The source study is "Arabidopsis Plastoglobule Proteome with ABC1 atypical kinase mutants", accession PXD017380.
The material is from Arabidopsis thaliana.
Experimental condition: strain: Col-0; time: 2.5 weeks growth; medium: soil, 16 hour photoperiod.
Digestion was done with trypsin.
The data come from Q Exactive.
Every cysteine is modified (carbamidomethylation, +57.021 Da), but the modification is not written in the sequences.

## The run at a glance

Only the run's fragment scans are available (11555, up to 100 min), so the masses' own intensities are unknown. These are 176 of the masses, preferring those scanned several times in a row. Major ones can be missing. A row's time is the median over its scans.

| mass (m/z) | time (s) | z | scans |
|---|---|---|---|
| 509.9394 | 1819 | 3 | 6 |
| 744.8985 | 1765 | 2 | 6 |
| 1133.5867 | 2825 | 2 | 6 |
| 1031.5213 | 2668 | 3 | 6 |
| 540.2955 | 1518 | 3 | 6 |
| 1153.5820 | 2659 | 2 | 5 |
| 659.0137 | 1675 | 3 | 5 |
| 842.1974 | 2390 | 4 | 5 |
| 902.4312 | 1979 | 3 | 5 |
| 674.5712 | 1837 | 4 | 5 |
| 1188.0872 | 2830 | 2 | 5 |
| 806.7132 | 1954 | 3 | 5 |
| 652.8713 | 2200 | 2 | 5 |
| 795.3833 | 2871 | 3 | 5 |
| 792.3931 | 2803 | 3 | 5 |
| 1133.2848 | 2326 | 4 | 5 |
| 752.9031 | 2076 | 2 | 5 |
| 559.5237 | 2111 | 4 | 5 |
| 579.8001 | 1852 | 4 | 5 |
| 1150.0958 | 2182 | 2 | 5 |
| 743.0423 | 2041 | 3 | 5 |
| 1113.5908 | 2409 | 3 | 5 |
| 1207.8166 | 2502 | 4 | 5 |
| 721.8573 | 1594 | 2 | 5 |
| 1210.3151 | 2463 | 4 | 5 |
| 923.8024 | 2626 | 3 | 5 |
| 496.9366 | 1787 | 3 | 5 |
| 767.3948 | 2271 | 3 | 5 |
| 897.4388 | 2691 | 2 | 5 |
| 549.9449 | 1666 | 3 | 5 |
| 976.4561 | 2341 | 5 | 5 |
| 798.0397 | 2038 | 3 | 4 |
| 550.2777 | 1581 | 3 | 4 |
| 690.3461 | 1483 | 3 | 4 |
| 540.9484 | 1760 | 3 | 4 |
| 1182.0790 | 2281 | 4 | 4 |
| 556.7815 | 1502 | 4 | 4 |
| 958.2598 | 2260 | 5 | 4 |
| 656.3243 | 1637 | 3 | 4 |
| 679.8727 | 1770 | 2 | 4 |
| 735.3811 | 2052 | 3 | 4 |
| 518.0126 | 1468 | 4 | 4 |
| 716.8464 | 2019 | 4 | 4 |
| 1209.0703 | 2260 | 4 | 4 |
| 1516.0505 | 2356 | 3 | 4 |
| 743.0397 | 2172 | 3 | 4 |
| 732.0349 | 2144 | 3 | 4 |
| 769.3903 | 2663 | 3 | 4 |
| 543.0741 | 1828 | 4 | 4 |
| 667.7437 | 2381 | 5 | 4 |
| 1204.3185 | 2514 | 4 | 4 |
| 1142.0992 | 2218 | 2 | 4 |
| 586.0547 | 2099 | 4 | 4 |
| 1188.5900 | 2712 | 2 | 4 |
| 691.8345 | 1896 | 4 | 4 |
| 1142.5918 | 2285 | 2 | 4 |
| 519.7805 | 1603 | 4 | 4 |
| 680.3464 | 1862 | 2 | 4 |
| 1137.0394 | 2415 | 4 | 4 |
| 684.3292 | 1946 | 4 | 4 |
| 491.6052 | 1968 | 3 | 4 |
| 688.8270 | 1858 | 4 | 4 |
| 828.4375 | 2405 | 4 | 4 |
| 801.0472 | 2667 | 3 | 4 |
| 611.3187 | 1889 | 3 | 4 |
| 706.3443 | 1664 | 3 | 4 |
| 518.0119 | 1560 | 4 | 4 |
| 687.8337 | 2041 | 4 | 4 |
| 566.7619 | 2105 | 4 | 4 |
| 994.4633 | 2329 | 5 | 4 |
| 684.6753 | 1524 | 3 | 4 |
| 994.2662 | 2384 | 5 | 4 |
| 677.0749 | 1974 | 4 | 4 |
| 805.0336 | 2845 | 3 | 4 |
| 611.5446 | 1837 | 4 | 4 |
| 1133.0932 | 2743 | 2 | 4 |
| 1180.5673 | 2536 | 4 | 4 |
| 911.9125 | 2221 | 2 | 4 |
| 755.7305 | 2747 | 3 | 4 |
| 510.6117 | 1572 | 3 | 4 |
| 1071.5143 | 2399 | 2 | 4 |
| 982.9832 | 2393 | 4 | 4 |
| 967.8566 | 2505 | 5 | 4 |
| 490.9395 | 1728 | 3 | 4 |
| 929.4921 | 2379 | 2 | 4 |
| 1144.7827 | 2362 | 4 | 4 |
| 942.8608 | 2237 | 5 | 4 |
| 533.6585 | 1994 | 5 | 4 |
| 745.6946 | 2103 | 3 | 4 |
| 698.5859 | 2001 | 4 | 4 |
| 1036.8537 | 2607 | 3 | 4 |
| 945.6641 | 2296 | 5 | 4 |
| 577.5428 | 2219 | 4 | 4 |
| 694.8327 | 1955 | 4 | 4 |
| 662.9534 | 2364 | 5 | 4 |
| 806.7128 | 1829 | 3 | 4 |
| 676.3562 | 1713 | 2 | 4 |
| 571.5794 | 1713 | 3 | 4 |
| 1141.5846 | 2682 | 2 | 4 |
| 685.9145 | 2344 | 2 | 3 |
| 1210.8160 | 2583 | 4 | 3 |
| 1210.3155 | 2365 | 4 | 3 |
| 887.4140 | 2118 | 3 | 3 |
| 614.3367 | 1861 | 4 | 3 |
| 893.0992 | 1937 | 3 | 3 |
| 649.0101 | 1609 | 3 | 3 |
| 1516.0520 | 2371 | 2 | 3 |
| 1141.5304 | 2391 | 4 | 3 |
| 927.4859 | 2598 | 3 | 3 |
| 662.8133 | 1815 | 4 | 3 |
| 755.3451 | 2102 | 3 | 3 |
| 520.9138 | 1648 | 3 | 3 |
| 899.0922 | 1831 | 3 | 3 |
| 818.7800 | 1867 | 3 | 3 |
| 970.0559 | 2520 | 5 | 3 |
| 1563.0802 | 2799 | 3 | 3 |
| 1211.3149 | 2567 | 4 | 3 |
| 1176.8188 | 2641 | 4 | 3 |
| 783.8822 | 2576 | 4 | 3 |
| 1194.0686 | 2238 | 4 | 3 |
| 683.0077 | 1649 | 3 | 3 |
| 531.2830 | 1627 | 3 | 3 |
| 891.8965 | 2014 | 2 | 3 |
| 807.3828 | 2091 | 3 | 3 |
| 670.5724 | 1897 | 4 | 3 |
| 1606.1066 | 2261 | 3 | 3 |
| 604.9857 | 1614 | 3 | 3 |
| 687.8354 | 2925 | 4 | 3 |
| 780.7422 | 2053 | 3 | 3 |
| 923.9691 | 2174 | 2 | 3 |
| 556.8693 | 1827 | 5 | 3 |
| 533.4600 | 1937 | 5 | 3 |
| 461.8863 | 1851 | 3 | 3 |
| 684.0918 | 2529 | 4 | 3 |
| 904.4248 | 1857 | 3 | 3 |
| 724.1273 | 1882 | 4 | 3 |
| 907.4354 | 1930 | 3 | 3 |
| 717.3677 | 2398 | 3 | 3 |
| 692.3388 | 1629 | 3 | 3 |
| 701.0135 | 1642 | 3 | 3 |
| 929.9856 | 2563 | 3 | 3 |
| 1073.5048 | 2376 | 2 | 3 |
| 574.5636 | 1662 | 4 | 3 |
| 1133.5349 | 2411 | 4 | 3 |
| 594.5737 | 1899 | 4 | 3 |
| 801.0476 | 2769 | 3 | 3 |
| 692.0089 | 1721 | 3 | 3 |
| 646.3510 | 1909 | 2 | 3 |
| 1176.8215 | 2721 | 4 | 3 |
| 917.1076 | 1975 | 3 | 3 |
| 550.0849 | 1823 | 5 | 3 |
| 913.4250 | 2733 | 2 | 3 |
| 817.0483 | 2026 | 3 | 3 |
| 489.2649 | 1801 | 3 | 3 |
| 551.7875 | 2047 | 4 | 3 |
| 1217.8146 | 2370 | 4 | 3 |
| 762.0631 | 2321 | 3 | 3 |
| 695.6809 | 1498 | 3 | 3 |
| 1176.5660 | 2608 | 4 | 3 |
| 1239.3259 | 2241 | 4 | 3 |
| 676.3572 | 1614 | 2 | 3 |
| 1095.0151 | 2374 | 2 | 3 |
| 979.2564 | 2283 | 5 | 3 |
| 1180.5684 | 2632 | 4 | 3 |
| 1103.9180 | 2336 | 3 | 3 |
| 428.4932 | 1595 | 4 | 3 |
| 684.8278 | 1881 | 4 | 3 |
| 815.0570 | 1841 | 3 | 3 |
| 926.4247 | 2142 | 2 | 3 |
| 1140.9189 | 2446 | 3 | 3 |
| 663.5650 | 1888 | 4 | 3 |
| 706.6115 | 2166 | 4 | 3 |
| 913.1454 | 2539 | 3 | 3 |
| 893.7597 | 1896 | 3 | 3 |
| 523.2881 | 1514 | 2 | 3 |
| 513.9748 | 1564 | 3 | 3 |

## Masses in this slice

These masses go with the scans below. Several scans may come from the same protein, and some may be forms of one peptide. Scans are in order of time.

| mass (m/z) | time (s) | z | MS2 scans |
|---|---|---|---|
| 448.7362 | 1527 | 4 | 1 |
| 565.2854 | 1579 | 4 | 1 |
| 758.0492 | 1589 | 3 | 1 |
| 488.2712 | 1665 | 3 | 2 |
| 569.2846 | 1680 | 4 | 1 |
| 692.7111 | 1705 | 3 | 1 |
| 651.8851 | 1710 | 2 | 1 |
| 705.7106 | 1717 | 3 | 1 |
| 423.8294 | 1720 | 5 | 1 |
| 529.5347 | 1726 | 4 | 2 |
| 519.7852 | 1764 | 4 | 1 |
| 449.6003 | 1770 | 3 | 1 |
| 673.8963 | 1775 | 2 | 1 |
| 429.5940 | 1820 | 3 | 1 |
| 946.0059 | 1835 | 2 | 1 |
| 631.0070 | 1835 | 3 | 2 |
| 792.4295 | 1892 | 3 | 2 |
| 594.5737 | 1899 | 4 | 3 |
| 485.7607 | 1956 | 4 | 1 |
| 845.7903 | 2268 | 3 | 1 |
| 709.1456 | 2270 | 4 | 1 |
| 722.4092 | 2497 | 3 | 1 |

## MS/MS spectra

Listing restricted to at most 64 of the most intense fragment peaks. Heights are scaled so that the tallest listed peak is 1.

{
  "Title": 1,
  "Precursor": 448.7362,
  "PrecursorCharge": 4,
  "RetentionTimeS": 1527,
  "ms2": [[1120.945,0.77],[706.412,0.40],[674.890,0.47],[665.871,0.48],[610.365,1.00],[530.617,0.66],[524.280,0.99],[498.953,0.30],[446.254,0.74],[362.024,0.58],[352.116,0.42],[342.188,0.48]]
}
Proposed peptide: GEEQEAGKKEFIEAVK
Assignment confidence: very likely, 90%
Other possibilities: nothing close
Peak identities: 446.254 y4 | 610.365 y11^2+ | 665.871 y12-H2O^2+ | 674.890 y12^2+ | 706.412 y6

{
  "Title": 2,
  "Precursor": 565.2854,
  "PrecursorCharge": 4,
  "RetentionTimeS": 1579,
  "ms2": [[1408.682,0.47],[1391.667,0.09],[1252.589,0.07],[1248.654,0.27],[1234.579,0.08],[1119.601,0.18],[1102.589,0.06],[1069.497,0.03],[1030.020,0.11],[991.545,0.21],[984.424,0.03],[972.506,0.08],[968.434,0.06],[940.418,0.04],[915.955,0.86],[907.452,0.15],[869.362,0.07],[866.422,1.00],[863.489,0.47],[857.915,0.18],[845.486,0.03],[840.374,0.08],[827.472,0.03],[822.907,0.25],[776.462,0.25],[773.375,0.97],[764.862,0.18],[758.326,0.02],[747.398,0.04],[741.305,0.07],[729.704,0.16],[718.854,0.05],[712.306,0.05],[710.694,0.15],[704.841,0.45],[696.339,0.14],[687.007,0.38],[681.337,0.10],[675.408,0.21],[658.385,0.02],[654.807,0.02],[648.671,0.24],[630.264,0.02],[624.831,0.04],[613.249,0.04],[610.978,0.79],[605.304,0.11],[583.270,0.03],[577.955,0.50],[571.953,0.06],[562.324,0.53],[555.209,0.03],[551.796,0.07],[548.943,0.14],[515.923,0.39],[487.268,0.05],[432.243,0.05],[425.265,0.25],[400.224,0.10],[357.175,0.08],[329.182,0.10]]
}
Proposed peptide: AGADIVSVHCEQQSTIHLHR
Assignment confidence: near certain, 99%
Other possibilities: nothing close
Peak identities: 425.265 y3 | 432.243 y7^2+ | 487.268 y8-H2O^2+ | 515.923 y12^3+ | 548.943 y13^3+ | 551.796 y9-NH3^2+ | 562.324 y4 | 577.955 y14^3+ | 610.978 y15^3+ | 624.831 y10^2+ | 648.671 y16^3+ | 658.385 y5-NH3 | 675.408 y5 | 687.007 y17^3+ | 696.339 y11-NH3^2+ | 704.841 y11^2+ | 710.694 y18^3+ | 729.704 y19^3+ | 764.862 y12-NH3^2+ | 773.375 y12^2+ | 776.462 y6 | 822.907 y13^2+ | 845.486 y7-H2O | 857.915 y14-NH3^2+ | 863.489 y7 | 866.422 y14^2+ | 907.452 y15-NH3^2+ | 915.955 y15^2+ | 972.506 y16^2+ | 991.545 y8 | 1030.020 y17^2+ | 1102.589 y9-NH3 | 1119.601 y9 | 1248.654 y10 | 1391.667 y11-NH3 | 1408.682 y11

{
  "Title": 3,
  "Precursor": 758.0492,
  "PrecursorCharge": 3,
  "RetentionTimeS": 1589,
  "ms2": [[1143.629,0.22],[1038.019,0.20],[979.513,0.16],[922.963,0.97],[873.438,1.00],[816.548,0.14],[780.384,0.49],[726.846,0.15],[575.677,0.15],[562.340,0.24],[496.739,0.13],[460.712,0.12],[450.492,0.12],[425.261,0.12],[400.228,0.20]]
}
Proposed peptide: AGADIVSVHCE[+14.0157]QQSTIHLHR
Assignment confidence: long shot, 30%
Other possibilities: nothing close
Peak identities: 425.261 y3 | 496.739 b10-H2O^2+ | 780.384 y12^2+ | 873.438 y14^2+ | 922.963 y15^2+ | 979.513 y16^2+

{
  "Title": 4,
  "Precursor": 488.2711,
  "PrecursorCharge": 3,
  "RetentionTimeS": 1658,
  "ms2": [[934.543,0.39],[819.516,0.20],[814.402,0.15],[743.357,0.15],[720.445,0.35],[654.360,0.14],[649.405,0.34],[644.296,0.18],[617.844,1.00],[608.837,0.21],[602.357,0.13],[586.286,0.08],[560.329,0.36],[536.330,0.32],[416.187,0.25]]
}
Proposed peptide: DIDGKDVALNKFK
Assignment confidence: near certain, 99%
Other possibilities: nothing close
Peak identities: 536.330 y4 | 560.329 y10^2+ | 608.837 y11-H2O^2+ | 617.844 y11^2+ | 644.296 b6 | 649.405 y5 | 720.445 y6 | 743.357 b7 | 814.402 b8 | 819.516 y7 | 934.543 y8

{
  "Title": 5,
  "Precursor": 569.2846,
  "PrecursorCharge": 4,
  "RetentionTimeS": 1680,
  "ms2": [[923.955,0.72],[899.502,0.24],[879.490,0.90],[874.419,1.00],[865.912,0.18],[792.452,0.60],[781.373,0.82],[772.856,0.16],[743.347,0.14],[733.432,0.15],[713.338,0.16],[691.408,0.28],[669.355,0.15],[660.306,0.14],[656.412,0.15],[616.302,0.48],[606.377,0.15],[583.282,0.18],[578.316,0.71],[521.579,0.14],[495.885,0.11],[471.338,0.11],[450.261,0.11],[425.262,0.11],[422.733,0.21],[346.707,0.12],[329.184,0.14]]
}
Proposed peptide: AGADIVSVHCEQQSTIH[+15.9949]LHR
Assignment confidence: long shot, 35%
Other possibilities: nothing close
Peak identities: 425.262 y3 | 578.316 y4 | 583.282 y14^3+ | 616.302 y15^3+ | 691.408 y5 | 772.856 y12-NH3^2+ | 781.373 y12^2+ | 792.452 y6 | 865.912 y14-NH3^2+ | 874.419 y14^2+ | 879.490 y7 | 923.955 y15^2+

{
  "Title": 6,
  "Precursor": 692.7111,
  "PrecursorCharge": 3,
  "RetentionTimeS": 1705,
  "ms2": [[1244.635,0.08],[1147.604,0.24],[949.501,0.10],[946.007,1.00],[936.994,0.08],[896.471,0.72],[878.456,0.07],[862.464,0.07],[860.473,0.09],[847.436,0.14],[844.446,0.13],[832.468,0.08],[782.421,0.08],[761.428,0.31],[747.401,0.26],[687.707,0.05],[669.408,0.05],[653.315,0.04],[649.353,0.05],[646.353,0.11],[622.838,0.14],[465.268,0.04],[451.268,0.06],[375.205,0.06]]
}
Proposed peptide: GKVVERYPPTTSPFQIEK
Assignment confidence: near certain, 99%
Other possibilities: nothing close
Peak identities: 465.268 b8^2+ | 622.838 y11^2+ | 646.353 y5-H2O | 649.353 b12-H2O^2+ | 669.408 b6 | 761.428 y6 | 782.421 y13^2+ | 832.468 b7 | 844.446 b15^2+ | 896.471 y15^2+ | 936.994 y16-H2O^2+ | 946.007 y16^2+ | 949.501 y8 | 1147.604 y10 | 1244.635 y11

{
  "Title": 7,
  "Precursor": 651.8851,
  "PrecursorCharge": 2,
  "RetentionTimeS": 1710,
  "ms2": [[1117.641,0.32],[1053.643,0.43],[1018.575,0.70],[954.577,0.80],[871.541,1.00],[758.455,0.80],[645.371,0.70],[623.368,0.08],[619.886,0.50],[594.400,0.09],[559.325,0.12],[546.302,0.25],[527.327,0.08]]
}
Proposed peptide: GKVM[+15.9949]LIVNVASR
Assignment confidence: near certain, 99%
Other possibilities: nothing close
Peak identities: 527.327 y10-CH4SO^2+ | 546.302 y5 | 559.325 y10^2+ | 594.400 b6-CH4SO | 619.886 precursor-CH4SO^2+ | 623.368 y11^2+ | 645.371 y6 | 758.455 y7 | 871.541 y8 | 954.577 y9-CH4SO | 1018.575 y9 | 1053.643 y10-CH4SO | 1117.641 y10

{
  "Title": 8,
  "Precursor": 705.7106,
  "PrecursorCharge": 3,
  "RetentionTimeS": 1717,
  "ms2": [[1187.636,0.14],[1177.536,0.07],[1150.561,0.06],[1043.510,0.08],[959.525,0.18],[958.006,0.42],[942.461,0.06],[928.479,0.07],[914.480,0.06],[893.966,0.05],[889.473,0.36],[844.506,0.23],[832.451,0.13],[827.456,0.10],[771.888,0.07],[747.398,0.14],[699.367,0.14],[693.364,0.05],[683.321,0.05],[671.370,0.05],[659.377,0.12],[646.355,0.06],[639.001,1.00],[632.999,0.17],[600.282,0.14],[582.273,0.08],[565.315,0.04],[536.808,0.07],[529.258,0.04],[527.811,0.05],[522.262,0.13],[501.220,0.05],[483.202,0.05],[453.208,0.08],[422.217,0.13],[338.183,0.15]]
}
Proposed peptide: TVHDFTVKDIDGKDVALNK
Assignment confidence: very likely, 90%
Other possibilities: nothing close
Peak identities: 338.183 b3 | 453.208 b4 | 522.262 b9^2+ | 536.808 y10^2+ | 582.273 b5-H2O | 600.282 b5 | 639.001 y17^3+ | 659.377 y6 | 683.321 b6-H2O | 827.456 y8-NH3 | 889.473 y16^2+ | 928.479 b8 | 958.006 y17^2+ | 959.525 y9 | 1043.510 b9 | 1187.636 y11

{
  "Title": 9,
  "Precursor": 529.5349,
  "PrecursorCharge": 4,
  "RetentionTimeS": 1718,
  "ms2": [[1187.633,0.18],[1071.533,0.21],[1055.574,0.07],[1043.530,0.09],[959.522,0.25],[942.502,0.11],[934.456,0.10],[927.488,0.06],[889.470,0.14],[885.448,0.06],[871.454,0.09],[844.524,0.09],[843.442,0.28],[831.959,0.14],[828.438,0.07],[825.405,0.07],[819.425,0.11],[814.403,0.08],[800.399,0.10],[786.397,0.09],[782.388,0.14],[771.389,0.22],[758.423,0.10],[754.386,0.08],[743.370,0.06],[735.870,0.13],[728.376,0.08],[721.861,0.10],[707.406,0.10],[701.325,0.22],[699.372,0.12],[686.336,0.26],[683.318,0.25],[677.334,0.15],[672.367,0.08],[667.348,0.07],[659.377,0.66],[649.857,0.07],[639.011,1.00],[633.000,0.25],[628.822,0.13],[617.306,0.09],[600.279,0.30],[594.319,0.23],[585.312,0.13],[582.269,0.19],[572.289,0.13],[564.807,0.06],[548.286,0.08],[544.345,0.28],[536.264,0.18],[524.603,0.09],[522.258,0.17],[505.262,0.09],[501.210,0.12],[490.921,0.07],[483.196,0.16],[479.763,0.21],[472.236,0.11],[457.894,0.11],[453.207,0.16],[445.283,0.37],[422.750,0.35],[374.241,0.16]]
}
The same neutral mass as scan 8, at another charge and at about the same time. The peaks in common include that scan's b5, b9, b9^2+, y6, y9, y11, y16^2+ and y17^3+.
Proposed peptide: TVHDFTVKDIDGKDVALNK
Assignment confidence: near certain, 99%
Other possibilities: nothing close
Peak identities: 374.241 y3 | 422.750 y8^2+ | 445.283 y4 | 453.207 b4 | 501.210 internal HDFT | 522.258 b9^2+ | 524.603 b14^3+ | 544.345 y5 | 572.289 a5 | 582.269 b5-H2O | 585.312 y11-H2O^2+ | 594.319 y11^2+ | 600.279 b5 | 639.011 y17^3+ | 649.857 y12-NH3^2+ | 659.377 y6 | 683.318 b6-H2O | 699.372 y13-NH3^2+ | 701.325 b6 | 758.423 y14^2+ | 782.388 b7-H2O | 786.397 b14^2+ | 800.399 b7 | 831.959 y15^2+ | 871.454 b16^2+ | 889.470 y16^2+ | 942.502 y9-NH3 | 959.522 y9 | 1043.530 b9 | 1055.574 y10-NH3 | 1187.633 y11

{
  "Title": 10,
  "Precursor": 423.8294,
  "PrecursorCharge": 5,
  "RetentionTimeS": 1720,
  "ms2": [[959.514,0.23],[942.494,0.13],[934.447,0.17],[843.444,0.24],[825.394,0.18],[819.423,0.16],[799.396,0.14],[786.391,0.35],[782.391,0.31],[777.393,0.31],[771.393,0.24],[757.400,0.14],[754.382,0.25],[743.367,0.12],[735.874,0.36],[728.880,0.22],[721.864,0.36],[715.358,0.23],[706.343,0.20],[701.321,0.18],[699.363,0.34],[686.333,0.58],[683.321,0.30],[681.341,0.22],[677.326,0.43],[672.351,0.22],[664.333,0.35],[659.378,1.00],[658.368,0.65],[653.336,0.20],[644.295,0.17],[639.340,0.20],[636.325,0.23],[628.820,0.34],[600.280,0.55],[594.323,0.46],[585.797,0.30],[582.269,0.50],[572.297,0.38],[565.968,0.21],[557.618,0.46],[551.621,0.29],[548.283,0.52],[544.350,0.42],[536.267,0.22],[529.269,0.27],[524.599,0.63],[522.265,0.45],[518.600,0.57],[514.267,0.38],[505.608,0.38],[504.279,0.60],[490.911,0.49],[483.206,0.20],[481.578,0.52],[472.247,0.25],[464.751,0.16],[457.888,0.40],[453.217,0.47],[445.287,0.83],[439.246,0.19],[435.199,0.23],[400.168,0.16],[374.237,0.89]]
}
Same neutral mass as scan 9, at another charge and at about the same time. Recurring here: that scan's b14^2+, b14^3+, y3, y4, y5, y6, y9 and y11^2+.
Proposed peptide: TVHDFTVKDIDGKDVALNK
Assignment confidence: near certain, 99%
Other possibilities: nothing close
Peak identities: 374.237 y3 | 435.199 b4-H2O | 439.246 y12^3+ | 445.287 y4 | 453.217 b4 | 464.751 b8^2+ | 522.265 b9^2+ | 524.599 b14^3+ | 544.350 y5 | 557.618 b15^3+ | 582.269 b5-H2O | 585.797 y11-NH3^2+ | 594.323 y11^2+ | 600.280 b5 | 636.325 b11^2+ | 658.368 y12^2+ | 659.378 y6 | 683.321 b6-H2O | 701.321 b6 | 728.880 b13^2+ | 777.393 b14-H2O^2+ | 782.391 b7-H2O | 786.391 b14^2+ | 942.494 y9-NH3 | 959.514 y9

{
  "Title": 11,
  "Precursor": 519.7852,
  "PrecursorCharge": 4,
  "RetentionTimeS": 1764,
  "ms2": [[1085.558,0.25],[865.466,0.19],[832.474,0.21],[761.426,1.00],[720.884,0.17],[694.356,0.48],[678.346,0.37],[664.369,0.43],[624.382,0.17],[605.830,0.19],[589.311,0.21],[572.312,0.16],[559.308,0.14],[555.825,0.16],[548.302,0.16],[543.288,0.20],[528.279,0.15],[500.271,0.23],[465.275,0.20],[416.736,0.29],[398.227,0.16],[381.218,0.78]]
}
Same neutral mass as scan 6, in a different charge state. The peaks in common include scan 6's b7, b8^2+ and y6.
Proposed peptide: GKVVERYPPTTSPFQIEK
Assignment confidence: toss-up, 60%
Other possibilities: nothing close
Peak identities: 381.218 y6^2+ | 416.736 b7^2+ | 465.275 b8^2+ | 500.271 y4-NH3 | 605.830 b11-H2O^2+ | 664.369 y5 | 761.426 y6 | 832.474 b7

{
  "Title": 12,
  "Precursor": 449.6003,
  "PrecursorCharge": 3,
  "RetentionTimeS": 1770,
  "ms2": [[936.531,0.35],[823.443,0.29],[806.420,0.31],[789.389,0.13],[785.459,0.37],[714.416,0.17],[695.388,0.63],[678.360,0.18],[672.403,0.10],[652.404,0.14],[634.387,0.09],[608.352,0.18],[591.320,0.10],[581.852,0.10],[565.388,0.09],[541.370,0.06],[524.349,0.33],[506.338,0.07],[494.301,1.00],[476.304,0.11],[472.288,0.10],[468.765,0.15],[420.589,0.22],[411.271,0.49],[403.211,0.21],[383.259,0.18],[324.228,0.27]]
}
Proposed peptide: SPLLLQSNPIHK
Assignment confidence: near certain, 99%
Other possibilities: nothing close
Peak identities: 324.228 internal PLL | 420.589 y11^3+ | 468.765 y8^2+ | 494.301 y4 | 506.338 b5-H2O | 524.349 b5 | 581.852 y10^2+ | 591.320 y5-NH3 | 608.352 y5 | 634.387 b6-H2O | 652.404 b6 | 678.360 y6-NH3 | 695.388 y6 | 806.420 y7-NH3 | 823.443 y7 | 936.531 y8

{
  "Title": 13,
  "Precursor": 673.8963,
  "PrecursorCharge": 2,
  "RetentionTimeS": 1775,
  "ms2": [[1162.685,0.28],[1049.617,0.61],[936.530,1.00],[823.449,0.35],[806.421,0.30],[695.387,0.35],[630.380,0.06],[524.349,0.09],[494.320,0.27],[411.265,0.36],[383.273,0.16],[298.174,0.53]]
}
Same neutral mass as scan 12, in a different charge state and at about the same time. Shared peaks include scan 12's b5, y6, y7 and y8.
Proposed peptide: SPLLLQSNPIHK
Assignment confidence: near certain, 99%
Other possibilities: nothing close
Peak identities: 298.174 b3 | 411.265 b4 | 524.349 b5 | 630.380 y11^2+ | 695.387 y6 | 806.421 y7-NH3 | 823.449 y7 | 936.530 y8 | 1049.617 y9 | 1162.685 y10

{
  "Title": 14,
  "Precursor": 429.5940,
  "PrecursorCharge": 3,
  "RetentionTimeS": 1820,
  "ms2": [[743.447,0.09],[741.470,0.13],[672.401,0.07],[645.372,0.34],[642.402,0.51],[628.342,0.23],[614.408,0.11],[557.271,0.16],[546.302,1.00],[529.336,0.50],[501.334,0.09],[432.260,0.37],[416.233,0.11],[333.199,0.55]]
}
Proposed peptide: GKVMLIVNVASR
Assignment confidence: very likely, 90%
Other possibilities: nothing close
Peak identities: 416.233 b4 | 432.260 y4 | 546.302 y5 | 614.408 a6 | 628.342 y6-NH3 | 642.402 b6 | 645.372 y6 | 741.470 b7

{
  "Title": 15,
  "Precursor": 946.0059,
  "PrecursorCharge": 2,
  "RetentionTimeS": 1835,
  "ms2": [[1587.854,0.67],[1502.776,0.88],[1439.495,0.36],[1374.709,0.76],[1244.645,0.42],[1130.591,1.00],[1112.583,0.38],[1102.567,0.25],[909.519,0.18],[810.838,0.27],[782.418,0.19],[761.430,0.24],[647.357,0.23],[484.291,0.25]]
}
Against scan 6, the neutral mass is about 185.11 Da lighter. Shared peaks include scan 6's y6 and y13^2+. Shifted by that mass: that scan's b6 to 484.291 (b4 here), b7 to 647.357 (b5 here).
Proposed peptide: VVERYPPTTSPFQIEK
Assignment confidence: very likely, 90%
Other possibilities: nothing close
Peak identities: 484.291 b4 | 647.357 b5 | 761.430 y6 | 782.418 y13^2+ | 1112.583 b10-H2O | 1130.591 b10 | 1374.709 b12 | 1502.776 b13

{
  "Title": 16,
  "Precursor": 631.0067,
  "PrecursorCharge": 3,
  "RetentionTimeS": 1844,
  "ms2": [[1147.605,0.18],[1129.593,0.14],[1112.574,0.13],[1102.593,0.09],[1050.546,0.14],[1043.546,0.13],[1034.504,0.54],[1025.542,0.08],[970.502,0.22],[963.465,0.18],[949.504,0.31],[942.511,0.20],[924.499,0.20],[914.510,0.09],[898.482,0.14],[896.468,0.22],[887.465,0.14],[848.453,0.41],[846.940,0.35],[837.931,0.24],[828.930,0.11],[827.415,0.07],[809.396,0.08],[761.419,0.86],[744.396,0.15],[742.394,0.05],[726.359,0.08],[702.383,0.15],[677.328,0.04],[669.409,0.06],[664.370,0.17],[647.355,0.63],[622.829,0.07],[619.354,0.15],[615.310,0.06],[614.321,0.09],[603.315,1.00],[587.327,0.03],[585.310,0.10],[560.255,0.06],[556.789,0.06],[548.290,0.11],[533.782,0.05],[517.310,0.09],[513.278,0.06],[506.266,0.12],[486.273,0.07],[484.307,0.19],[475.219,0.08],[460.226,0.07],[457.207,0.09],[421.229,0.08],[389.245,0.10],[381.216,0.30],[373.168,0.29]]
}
Relative to scan 6, the neutral mass is about 185.11 Da lighter. The peaks in common include that scan's y6, y8, y10, y11^2+ and y15^2+. Shifted by that mass: that scan's b7 to 647.355 (b5 here).
Proposed peptide: VVERYPPTTSPFQIEK
Assignment confidence: near certain, 99%
Other possibilities: nothing close
Peak identities: 381.216 y6^2+ | 389.245 y3 | 421.229 b7^2+ | 486.273 internal PFQI | 513.278 b9-H2O^2+ | 556.789 b10-H2O^2+ | 614.321 b11^2+ | 615.310 internal PFQIE | 619.354 a5 | 622.829 y11^2+ | 647.355 b5 | 664.370 y5 | 744.396 b6 | 761.419 y6 | 837.931 y14-H2O^2+ | 846.940 y14^2+ | 848.453 y7 | 887.465 y15-H2O^2+ | 896.468 y15^2+ | 914.510 a8 | 924.499 b8-H2O | 942.511 b8 | 949.504 y8 | 1025.542 b9-H2O | 1043.546 b9 | 1050.546 y9 | 1112.574 b10-H2O | 1129.593 y10-H2O | 1147.605 y10
Likely interfering peptide: NIANM[+15.9949]VPPFDK, 2+, precursor 631.32. Ions: 506.266 y4 | 560.255 b5 | 603.315 y5 | 702.383 y6 | 963.465 y8 | 1034.504 y9

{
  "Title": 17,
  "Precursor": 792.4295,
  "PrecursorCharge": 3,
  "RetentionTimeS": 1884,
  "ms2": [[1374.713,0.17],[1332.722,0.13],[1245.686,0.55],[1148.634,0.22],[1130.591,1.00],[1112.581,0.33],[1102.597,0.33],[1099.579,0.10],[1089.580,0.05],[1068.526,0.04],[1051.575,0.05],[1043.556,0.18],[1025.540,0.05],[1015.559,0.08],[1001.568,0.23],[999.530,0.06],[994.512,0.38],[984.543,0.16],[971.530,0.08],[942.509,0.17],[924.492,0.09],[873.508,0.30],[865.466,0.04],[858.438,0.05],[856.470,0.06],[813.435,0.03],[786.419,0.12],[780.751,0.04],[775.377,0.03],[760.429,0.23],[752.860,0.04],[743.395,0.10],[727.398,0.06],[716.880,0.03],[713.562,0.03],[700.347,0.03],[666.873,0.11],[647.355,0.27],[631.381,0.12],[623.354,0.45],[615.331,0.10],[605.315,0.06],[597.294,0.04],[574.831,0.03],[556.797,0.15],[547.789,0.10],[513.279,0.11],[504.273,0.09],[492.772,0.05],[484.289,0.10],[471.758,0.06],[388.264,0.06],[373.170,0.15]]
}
Relative to scan 16, the neutral mass is about 484.27 Da heavier. Shared peaks include that scan's b5, b8 and b9. Shifted by that mass, divided by the ion's charge: scan 16's y3 to 873.508 (y7 here), y5 to 1148.634 (y9 here), y6 to 1245.686 (y10 here), y6^2+ to 623.354 (y10^2+ here), y7 to 1332.722 (y11 here).
Proposed peptide: VVERYPPTTSPFQIEKDIQK
Assignment confidence: near certain, 99%
Other possibilities: nothing close
Peak identities: 471.758 b8^2+ | 484.289 b4 | 492.772 y8-NH3^2+ | 513.279 b9-H2O^2+ | 556.797 b10-H2O^2+ | 605.315 b11-H2O^2+ | 623.354 y10^2+ | 631.381 y5 | 647.355 b5 | 743.395 y6-NH3 | 760.429 y6 | 786.419 precursor-H2O^3+ | 873.508 y7 | 924.492 b8-H2O | 942.509 b8 | 984.543 y8-NH3 | 994.512 b17^2+ | 1001.568 y8 | 1015.559 a9 | 1025.540 b9-H2O | 1043.556 b9 | 1102.597 a10 | 1112.581 b10-H2O | 1130.591 b10 | 1148.634 y9 | 1245.686 y10 | 1332.722 y11 | 1374.713 b12

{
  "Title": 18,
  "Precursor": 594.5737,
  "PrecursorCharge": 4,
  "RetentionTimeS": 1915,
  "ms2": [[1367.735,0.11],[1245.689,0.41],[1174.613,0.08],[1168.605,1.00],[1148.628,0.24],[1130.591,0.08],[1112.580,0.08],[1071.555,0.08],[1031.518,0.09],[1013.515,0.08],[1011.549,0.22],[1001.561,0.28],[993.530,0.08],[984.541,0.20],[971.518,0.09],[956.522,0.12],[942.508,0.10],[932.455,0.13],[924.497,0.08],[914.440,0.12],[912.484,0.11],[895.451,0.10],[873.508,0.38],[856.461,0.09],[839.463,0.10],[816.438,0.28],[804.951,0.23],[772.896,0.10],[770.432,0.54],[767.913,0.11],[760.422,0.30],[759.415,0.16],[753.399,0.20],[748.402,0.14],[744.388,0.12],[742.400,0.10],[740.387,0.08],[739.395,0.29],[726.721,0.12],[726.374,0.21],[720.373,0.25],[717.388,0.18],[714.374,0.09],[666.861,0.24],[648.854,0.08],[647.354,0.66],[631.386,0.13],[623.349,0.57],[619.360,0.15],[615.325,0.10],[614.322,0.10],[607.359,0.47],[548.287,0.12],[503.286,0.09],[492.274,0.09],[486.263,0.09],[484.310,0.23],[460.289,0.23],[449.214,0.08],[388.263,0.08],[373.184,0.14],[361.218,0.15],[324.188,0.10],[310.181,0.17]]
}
Same neutral mass as scan 17, at another charge. Recurring here: that scan's b10, y5, y6, y7, y8, y9, y10 and y10^2+.
Proposed peptide: VVERYPPTTSPFQIEKDIQK
Assignment confidence: near certain, 99%
Other possibilities: nothing close
Peak identities: 310.181 b3-H2O | 388.263 y3 | 449.214 internal ERY | 486.263 y4-NH3 | 492.274 y8-H2O^2+ | 503.286 y4 | 548.287 internal VERY | 614.322 b11^2+ | 619.360 a5 | 623.349 y10^2+ | 631.386 y5 | 647.354 b5 | 666.861 y11^2+ | 717.388 y12^2+ | 726.374 y18^3+ | 759.415 y19^3+ | 760.422 y6 | 767.913 y13^2+ | 816.438 y14^2+ | 873.508 y7 | 924.497 b8-H2O | 942.508 b8 | 984.541 y8-NH3 | 1001.561 y8 | 1112.580 b10-H2O | 1130.591 b10 | 1148.628 y9 | 1245.689 y10

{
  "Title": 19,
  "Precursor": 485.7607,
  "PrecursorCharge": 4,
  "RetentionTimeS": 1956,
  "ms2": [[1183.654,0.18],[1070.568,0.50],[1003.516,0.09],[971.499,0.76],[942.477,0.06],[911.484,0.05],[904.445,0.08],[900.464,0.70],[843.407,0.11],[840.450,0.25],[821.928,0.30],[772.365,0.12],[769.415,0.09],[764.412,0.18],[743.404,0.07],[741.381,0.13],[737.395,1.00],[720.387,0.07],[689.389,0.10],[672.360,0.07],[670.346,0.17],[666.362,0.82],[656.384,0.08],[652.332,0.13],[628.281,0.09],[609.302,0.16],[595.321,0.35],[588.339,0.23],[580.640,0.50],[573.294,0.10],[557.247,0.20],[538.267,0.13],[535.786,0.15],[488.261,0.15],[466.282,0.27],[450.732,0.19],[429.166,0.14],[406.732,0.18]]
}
Proposed peptide: SLPDSEKIVAYAAEYRK
Assignment confidence: near certain, 99%
Other possibilities: nothing close
Peak identities: 429.166 internal PDSE | 450.732 y7^2+ | 466.282 y3 | 535.786 y9^2+ | 580.640 y15^3+ | 595.321 y4 | 656.384 y11^2+ | 666.362 y5 | 670.346 internal PDSEKI | 737.395 y6 | 764.412 y13^2+ | 821.928 y14^2+ | 900.464 y7 | 971.499 y8 | 1070.568 y9 | 1183.654 y10

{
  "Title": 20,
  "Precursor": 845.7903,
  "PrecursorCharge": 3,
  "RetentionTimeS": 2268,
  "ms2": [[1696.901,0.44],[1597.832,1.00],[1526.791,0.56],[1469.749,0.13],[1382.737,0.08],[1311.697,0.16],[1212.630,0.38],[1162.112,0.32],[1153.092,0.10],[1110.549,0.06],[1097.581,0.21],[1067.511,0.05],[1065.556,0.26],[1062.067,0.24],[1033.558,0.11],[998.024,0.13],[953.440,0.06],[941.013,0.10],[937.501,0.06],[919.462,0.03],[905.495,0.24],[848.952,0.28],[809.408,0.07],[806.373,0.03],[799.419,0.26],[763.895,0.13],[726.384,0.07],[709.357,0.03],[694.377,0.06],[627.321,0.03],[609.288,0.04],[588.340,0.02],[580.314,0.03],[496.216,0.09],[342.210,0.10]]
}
Proposed peptide: VIEAGANALVAGSAVFGAKDYAEAIK
Assignment confidence: near certain, 99%
Other possibilities: nothing close
Peak identities: 694.377 y6 | 709.357 b8-NH3 | 726.384 b8 | 763.895 y15^2+ | 799.419 y16^2+ | 809.408 y7 | 848.952 y17^2+ | 905.495 y18^2+ | 937.501 y8 | 941.013 y19^2+ | 998.024 y20^2+ | 1033.558 y21^2+ | 1062.067 y22^2+ | 1065.556 y10 | 1097.581 y23^2+ | 1153.092 y24-H2O^2+ | 1162.112 y24^2+ | 1212.630 y11 | 1311.697 y12 | 1382.737 y13 | 1469.749 y14 | 1526.791 y15 | 1597.832 y16 | 1696.901 y17

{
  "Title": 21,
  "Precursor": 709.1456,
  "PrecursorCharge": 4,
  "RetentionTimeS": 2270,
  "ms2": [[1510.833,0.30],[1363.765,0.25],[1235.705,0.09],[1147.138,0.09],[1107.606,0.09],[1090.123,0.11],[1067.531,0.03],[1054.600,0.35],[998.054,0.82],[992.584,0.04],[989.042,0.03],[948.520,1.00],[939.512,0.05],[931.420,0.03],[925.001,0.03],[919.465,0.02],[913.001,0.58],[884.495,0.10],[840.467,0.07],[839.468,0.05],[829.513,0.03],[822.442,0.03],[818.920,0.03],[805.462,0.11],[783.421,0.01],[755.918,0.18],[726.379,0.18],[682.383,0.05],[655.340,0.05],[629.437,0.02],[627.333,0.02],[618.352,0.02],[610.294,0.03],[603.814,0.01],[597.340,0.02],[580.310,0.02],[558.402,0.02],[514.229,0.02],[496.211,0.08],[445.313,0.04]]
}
Compared with scan 20, the neutral mass is about 298.20 Da heavier. Shared peaks include scan 20's b8. Moved by the same mass: that scan's y6 to 992.584 (y9 here), y7 to 1107.606 (y10 here), y8 to 1235.705 (y11 here), y10 to 1363.765 (y13 here), y11 to 1510.833 (y14 here).
Proposed peptide: VIEAGANALVAGSAVFGAKDYAEAIKGIK
Assignment confidence: near certain, 99%
Other possibilities: nothing close
Peak identities: 445.313 y4 | 558.402 y5 | 618.352 y11^2+ | 629.437 y6 | 655.340 b7 | 682.383 y13^2+ | 726.379 b8 | 755.918 y14^2+ | 805.462 y15^2+ | 822.442 b9-NH3 | 829.513 y8 | 839.468 b9 | 884.495 y17^2+ | 913.001 y18^2+ | 939.512 y19-H2O^2+ | 948.520 y19^2+ | 989.042 y20-H2O^2+ | 992.584 y9 | 998.054 y20^2+ | 1054.600 y21^2+ | 1090.123 y22^2+ | 1107.606 y10 | 1147.138 y23^2+ | 1235.705 y11 | 1363.765 y13 | 1510.833 y14

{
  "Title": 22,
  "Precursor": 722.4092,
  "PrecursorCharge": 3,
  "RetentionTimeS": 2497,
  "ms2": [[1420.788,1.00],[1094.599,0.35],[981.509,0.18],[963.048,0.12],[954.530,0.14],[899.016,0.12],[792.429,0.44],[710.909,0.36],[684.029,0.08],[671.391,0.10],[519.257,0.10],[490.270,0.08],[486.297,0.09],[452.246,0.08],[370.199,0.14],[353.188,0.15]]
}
Proposed peptide: LQQLVYPTKLFYTFYLK
Assignment confidence: very likely, 90%
Other possibilities: nothing close
Peak identities: 490.270 internal YPTK | 792.429 y12^2+ | 981.509 y7 | 1094.599 y8 | 1420.788 y11

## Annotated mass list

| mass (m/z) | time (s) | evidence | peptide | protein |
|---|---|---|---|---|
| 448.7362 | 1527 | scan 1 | GEEQEAGKKEFIEAVK | GSTU20 |
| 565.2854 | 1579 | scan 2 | AGADIVSVHCEQQSTIHLHR | RPE |
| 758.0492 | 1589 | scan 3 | AGADIVSVHCE[+14.0157]QQSTIHLHR (only a guess) | RPE, if the peptide is right |
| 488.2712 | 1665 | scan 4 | DIDGKDVALNKFK | GPX1 |
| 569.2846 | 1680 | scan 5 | AGADIVSVHCEQQSTIH[+15.9949]LHR (only a guess) | RPE, if the peptide is right |
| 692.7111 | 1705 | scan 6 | GKVVERYPPTTSPFQIEK | GPX1 (or a close relative) |
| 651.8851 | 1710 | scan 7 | GKVM[+15.9949]LIVNVASR | GPX1 |
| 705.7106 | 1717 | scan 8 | TVHDFTVKDIDGKDVALNK | GPX1 |
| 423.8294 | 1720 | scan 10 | TVHDFTVKDIDGKDVALNK | GPX1 |
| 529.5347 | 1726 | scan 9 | TVHDFTVKDIDGKDVALNK | GPX1 |
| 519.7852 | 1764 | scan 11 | GKVVERYPPTTSPFQIEK (uncertain) | GPX1 (or a close relative), if the peptide is right |
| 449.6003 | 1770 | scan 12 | SPLLLQSNPIHK | GSTU20 |
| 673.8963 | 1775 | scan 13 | SPLLLQSNPIHK | GSTU20 |
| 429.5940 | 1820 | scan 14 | GKVMLIVNVASR | GPX1 |
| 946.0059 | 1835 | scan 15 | VVERYPPTTSPFQIEK | GPX1 (or a close relative) |
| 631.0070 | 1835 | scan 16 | VVERYPPTTSPFQIEK | GPX1 (or a close relative) |
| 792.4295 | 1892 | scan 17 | VVERYPPTTSPFQIEKDIQK | GPX1 (or a close relative) |
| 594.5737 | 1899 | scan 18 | VVERYPPTTSPFQIEKDIQK | GPX1 (or a close relative) |
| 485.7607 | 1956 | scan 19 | SLPDSEKIVAYAAEYRK | GSTU20 |
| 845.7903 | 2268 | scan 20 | VIEAGANALVAGSAVFGAKDYAEAIK | RPE |
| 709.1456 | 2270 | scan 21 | VIEAGANALVAGSAVFGAKDYAEAIKGIK | RPE |
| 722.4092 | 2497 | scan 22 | LQQLVYPTKLFYTFYLK | AOC1 (or a close relative) |

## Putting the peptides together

- Scans 1, 12, 13 and 19: 3 peptides of Glutathione S-transferase U20 (GSTU20, Q8L7C9). These scans cover residues 41-52, 118-133 and 198-214 of its 217 residues.
- Scans 2, 20 and 21: 3 peptides of Ribulose-5-phosphate-3-epimerase, chloroplastic (RPE, Q9SAU2). These scans cover residues 137-156 and 243-271 of its 281 residues. Scans 3 and 5 may belong here too.
- Scans 4, 6, 7, 8, 9, 10, 14, 15, 16, 17 and 18: 6 peptides of Phospholipid hydroperoxide glutathione peroxidase 1, chloroplastic (GPX1, P52032). These scans cover residues 78-110 and 211-232 of its 236 residues. 3 of the peptides could also come from a close relative. Scan 11 may belong here too.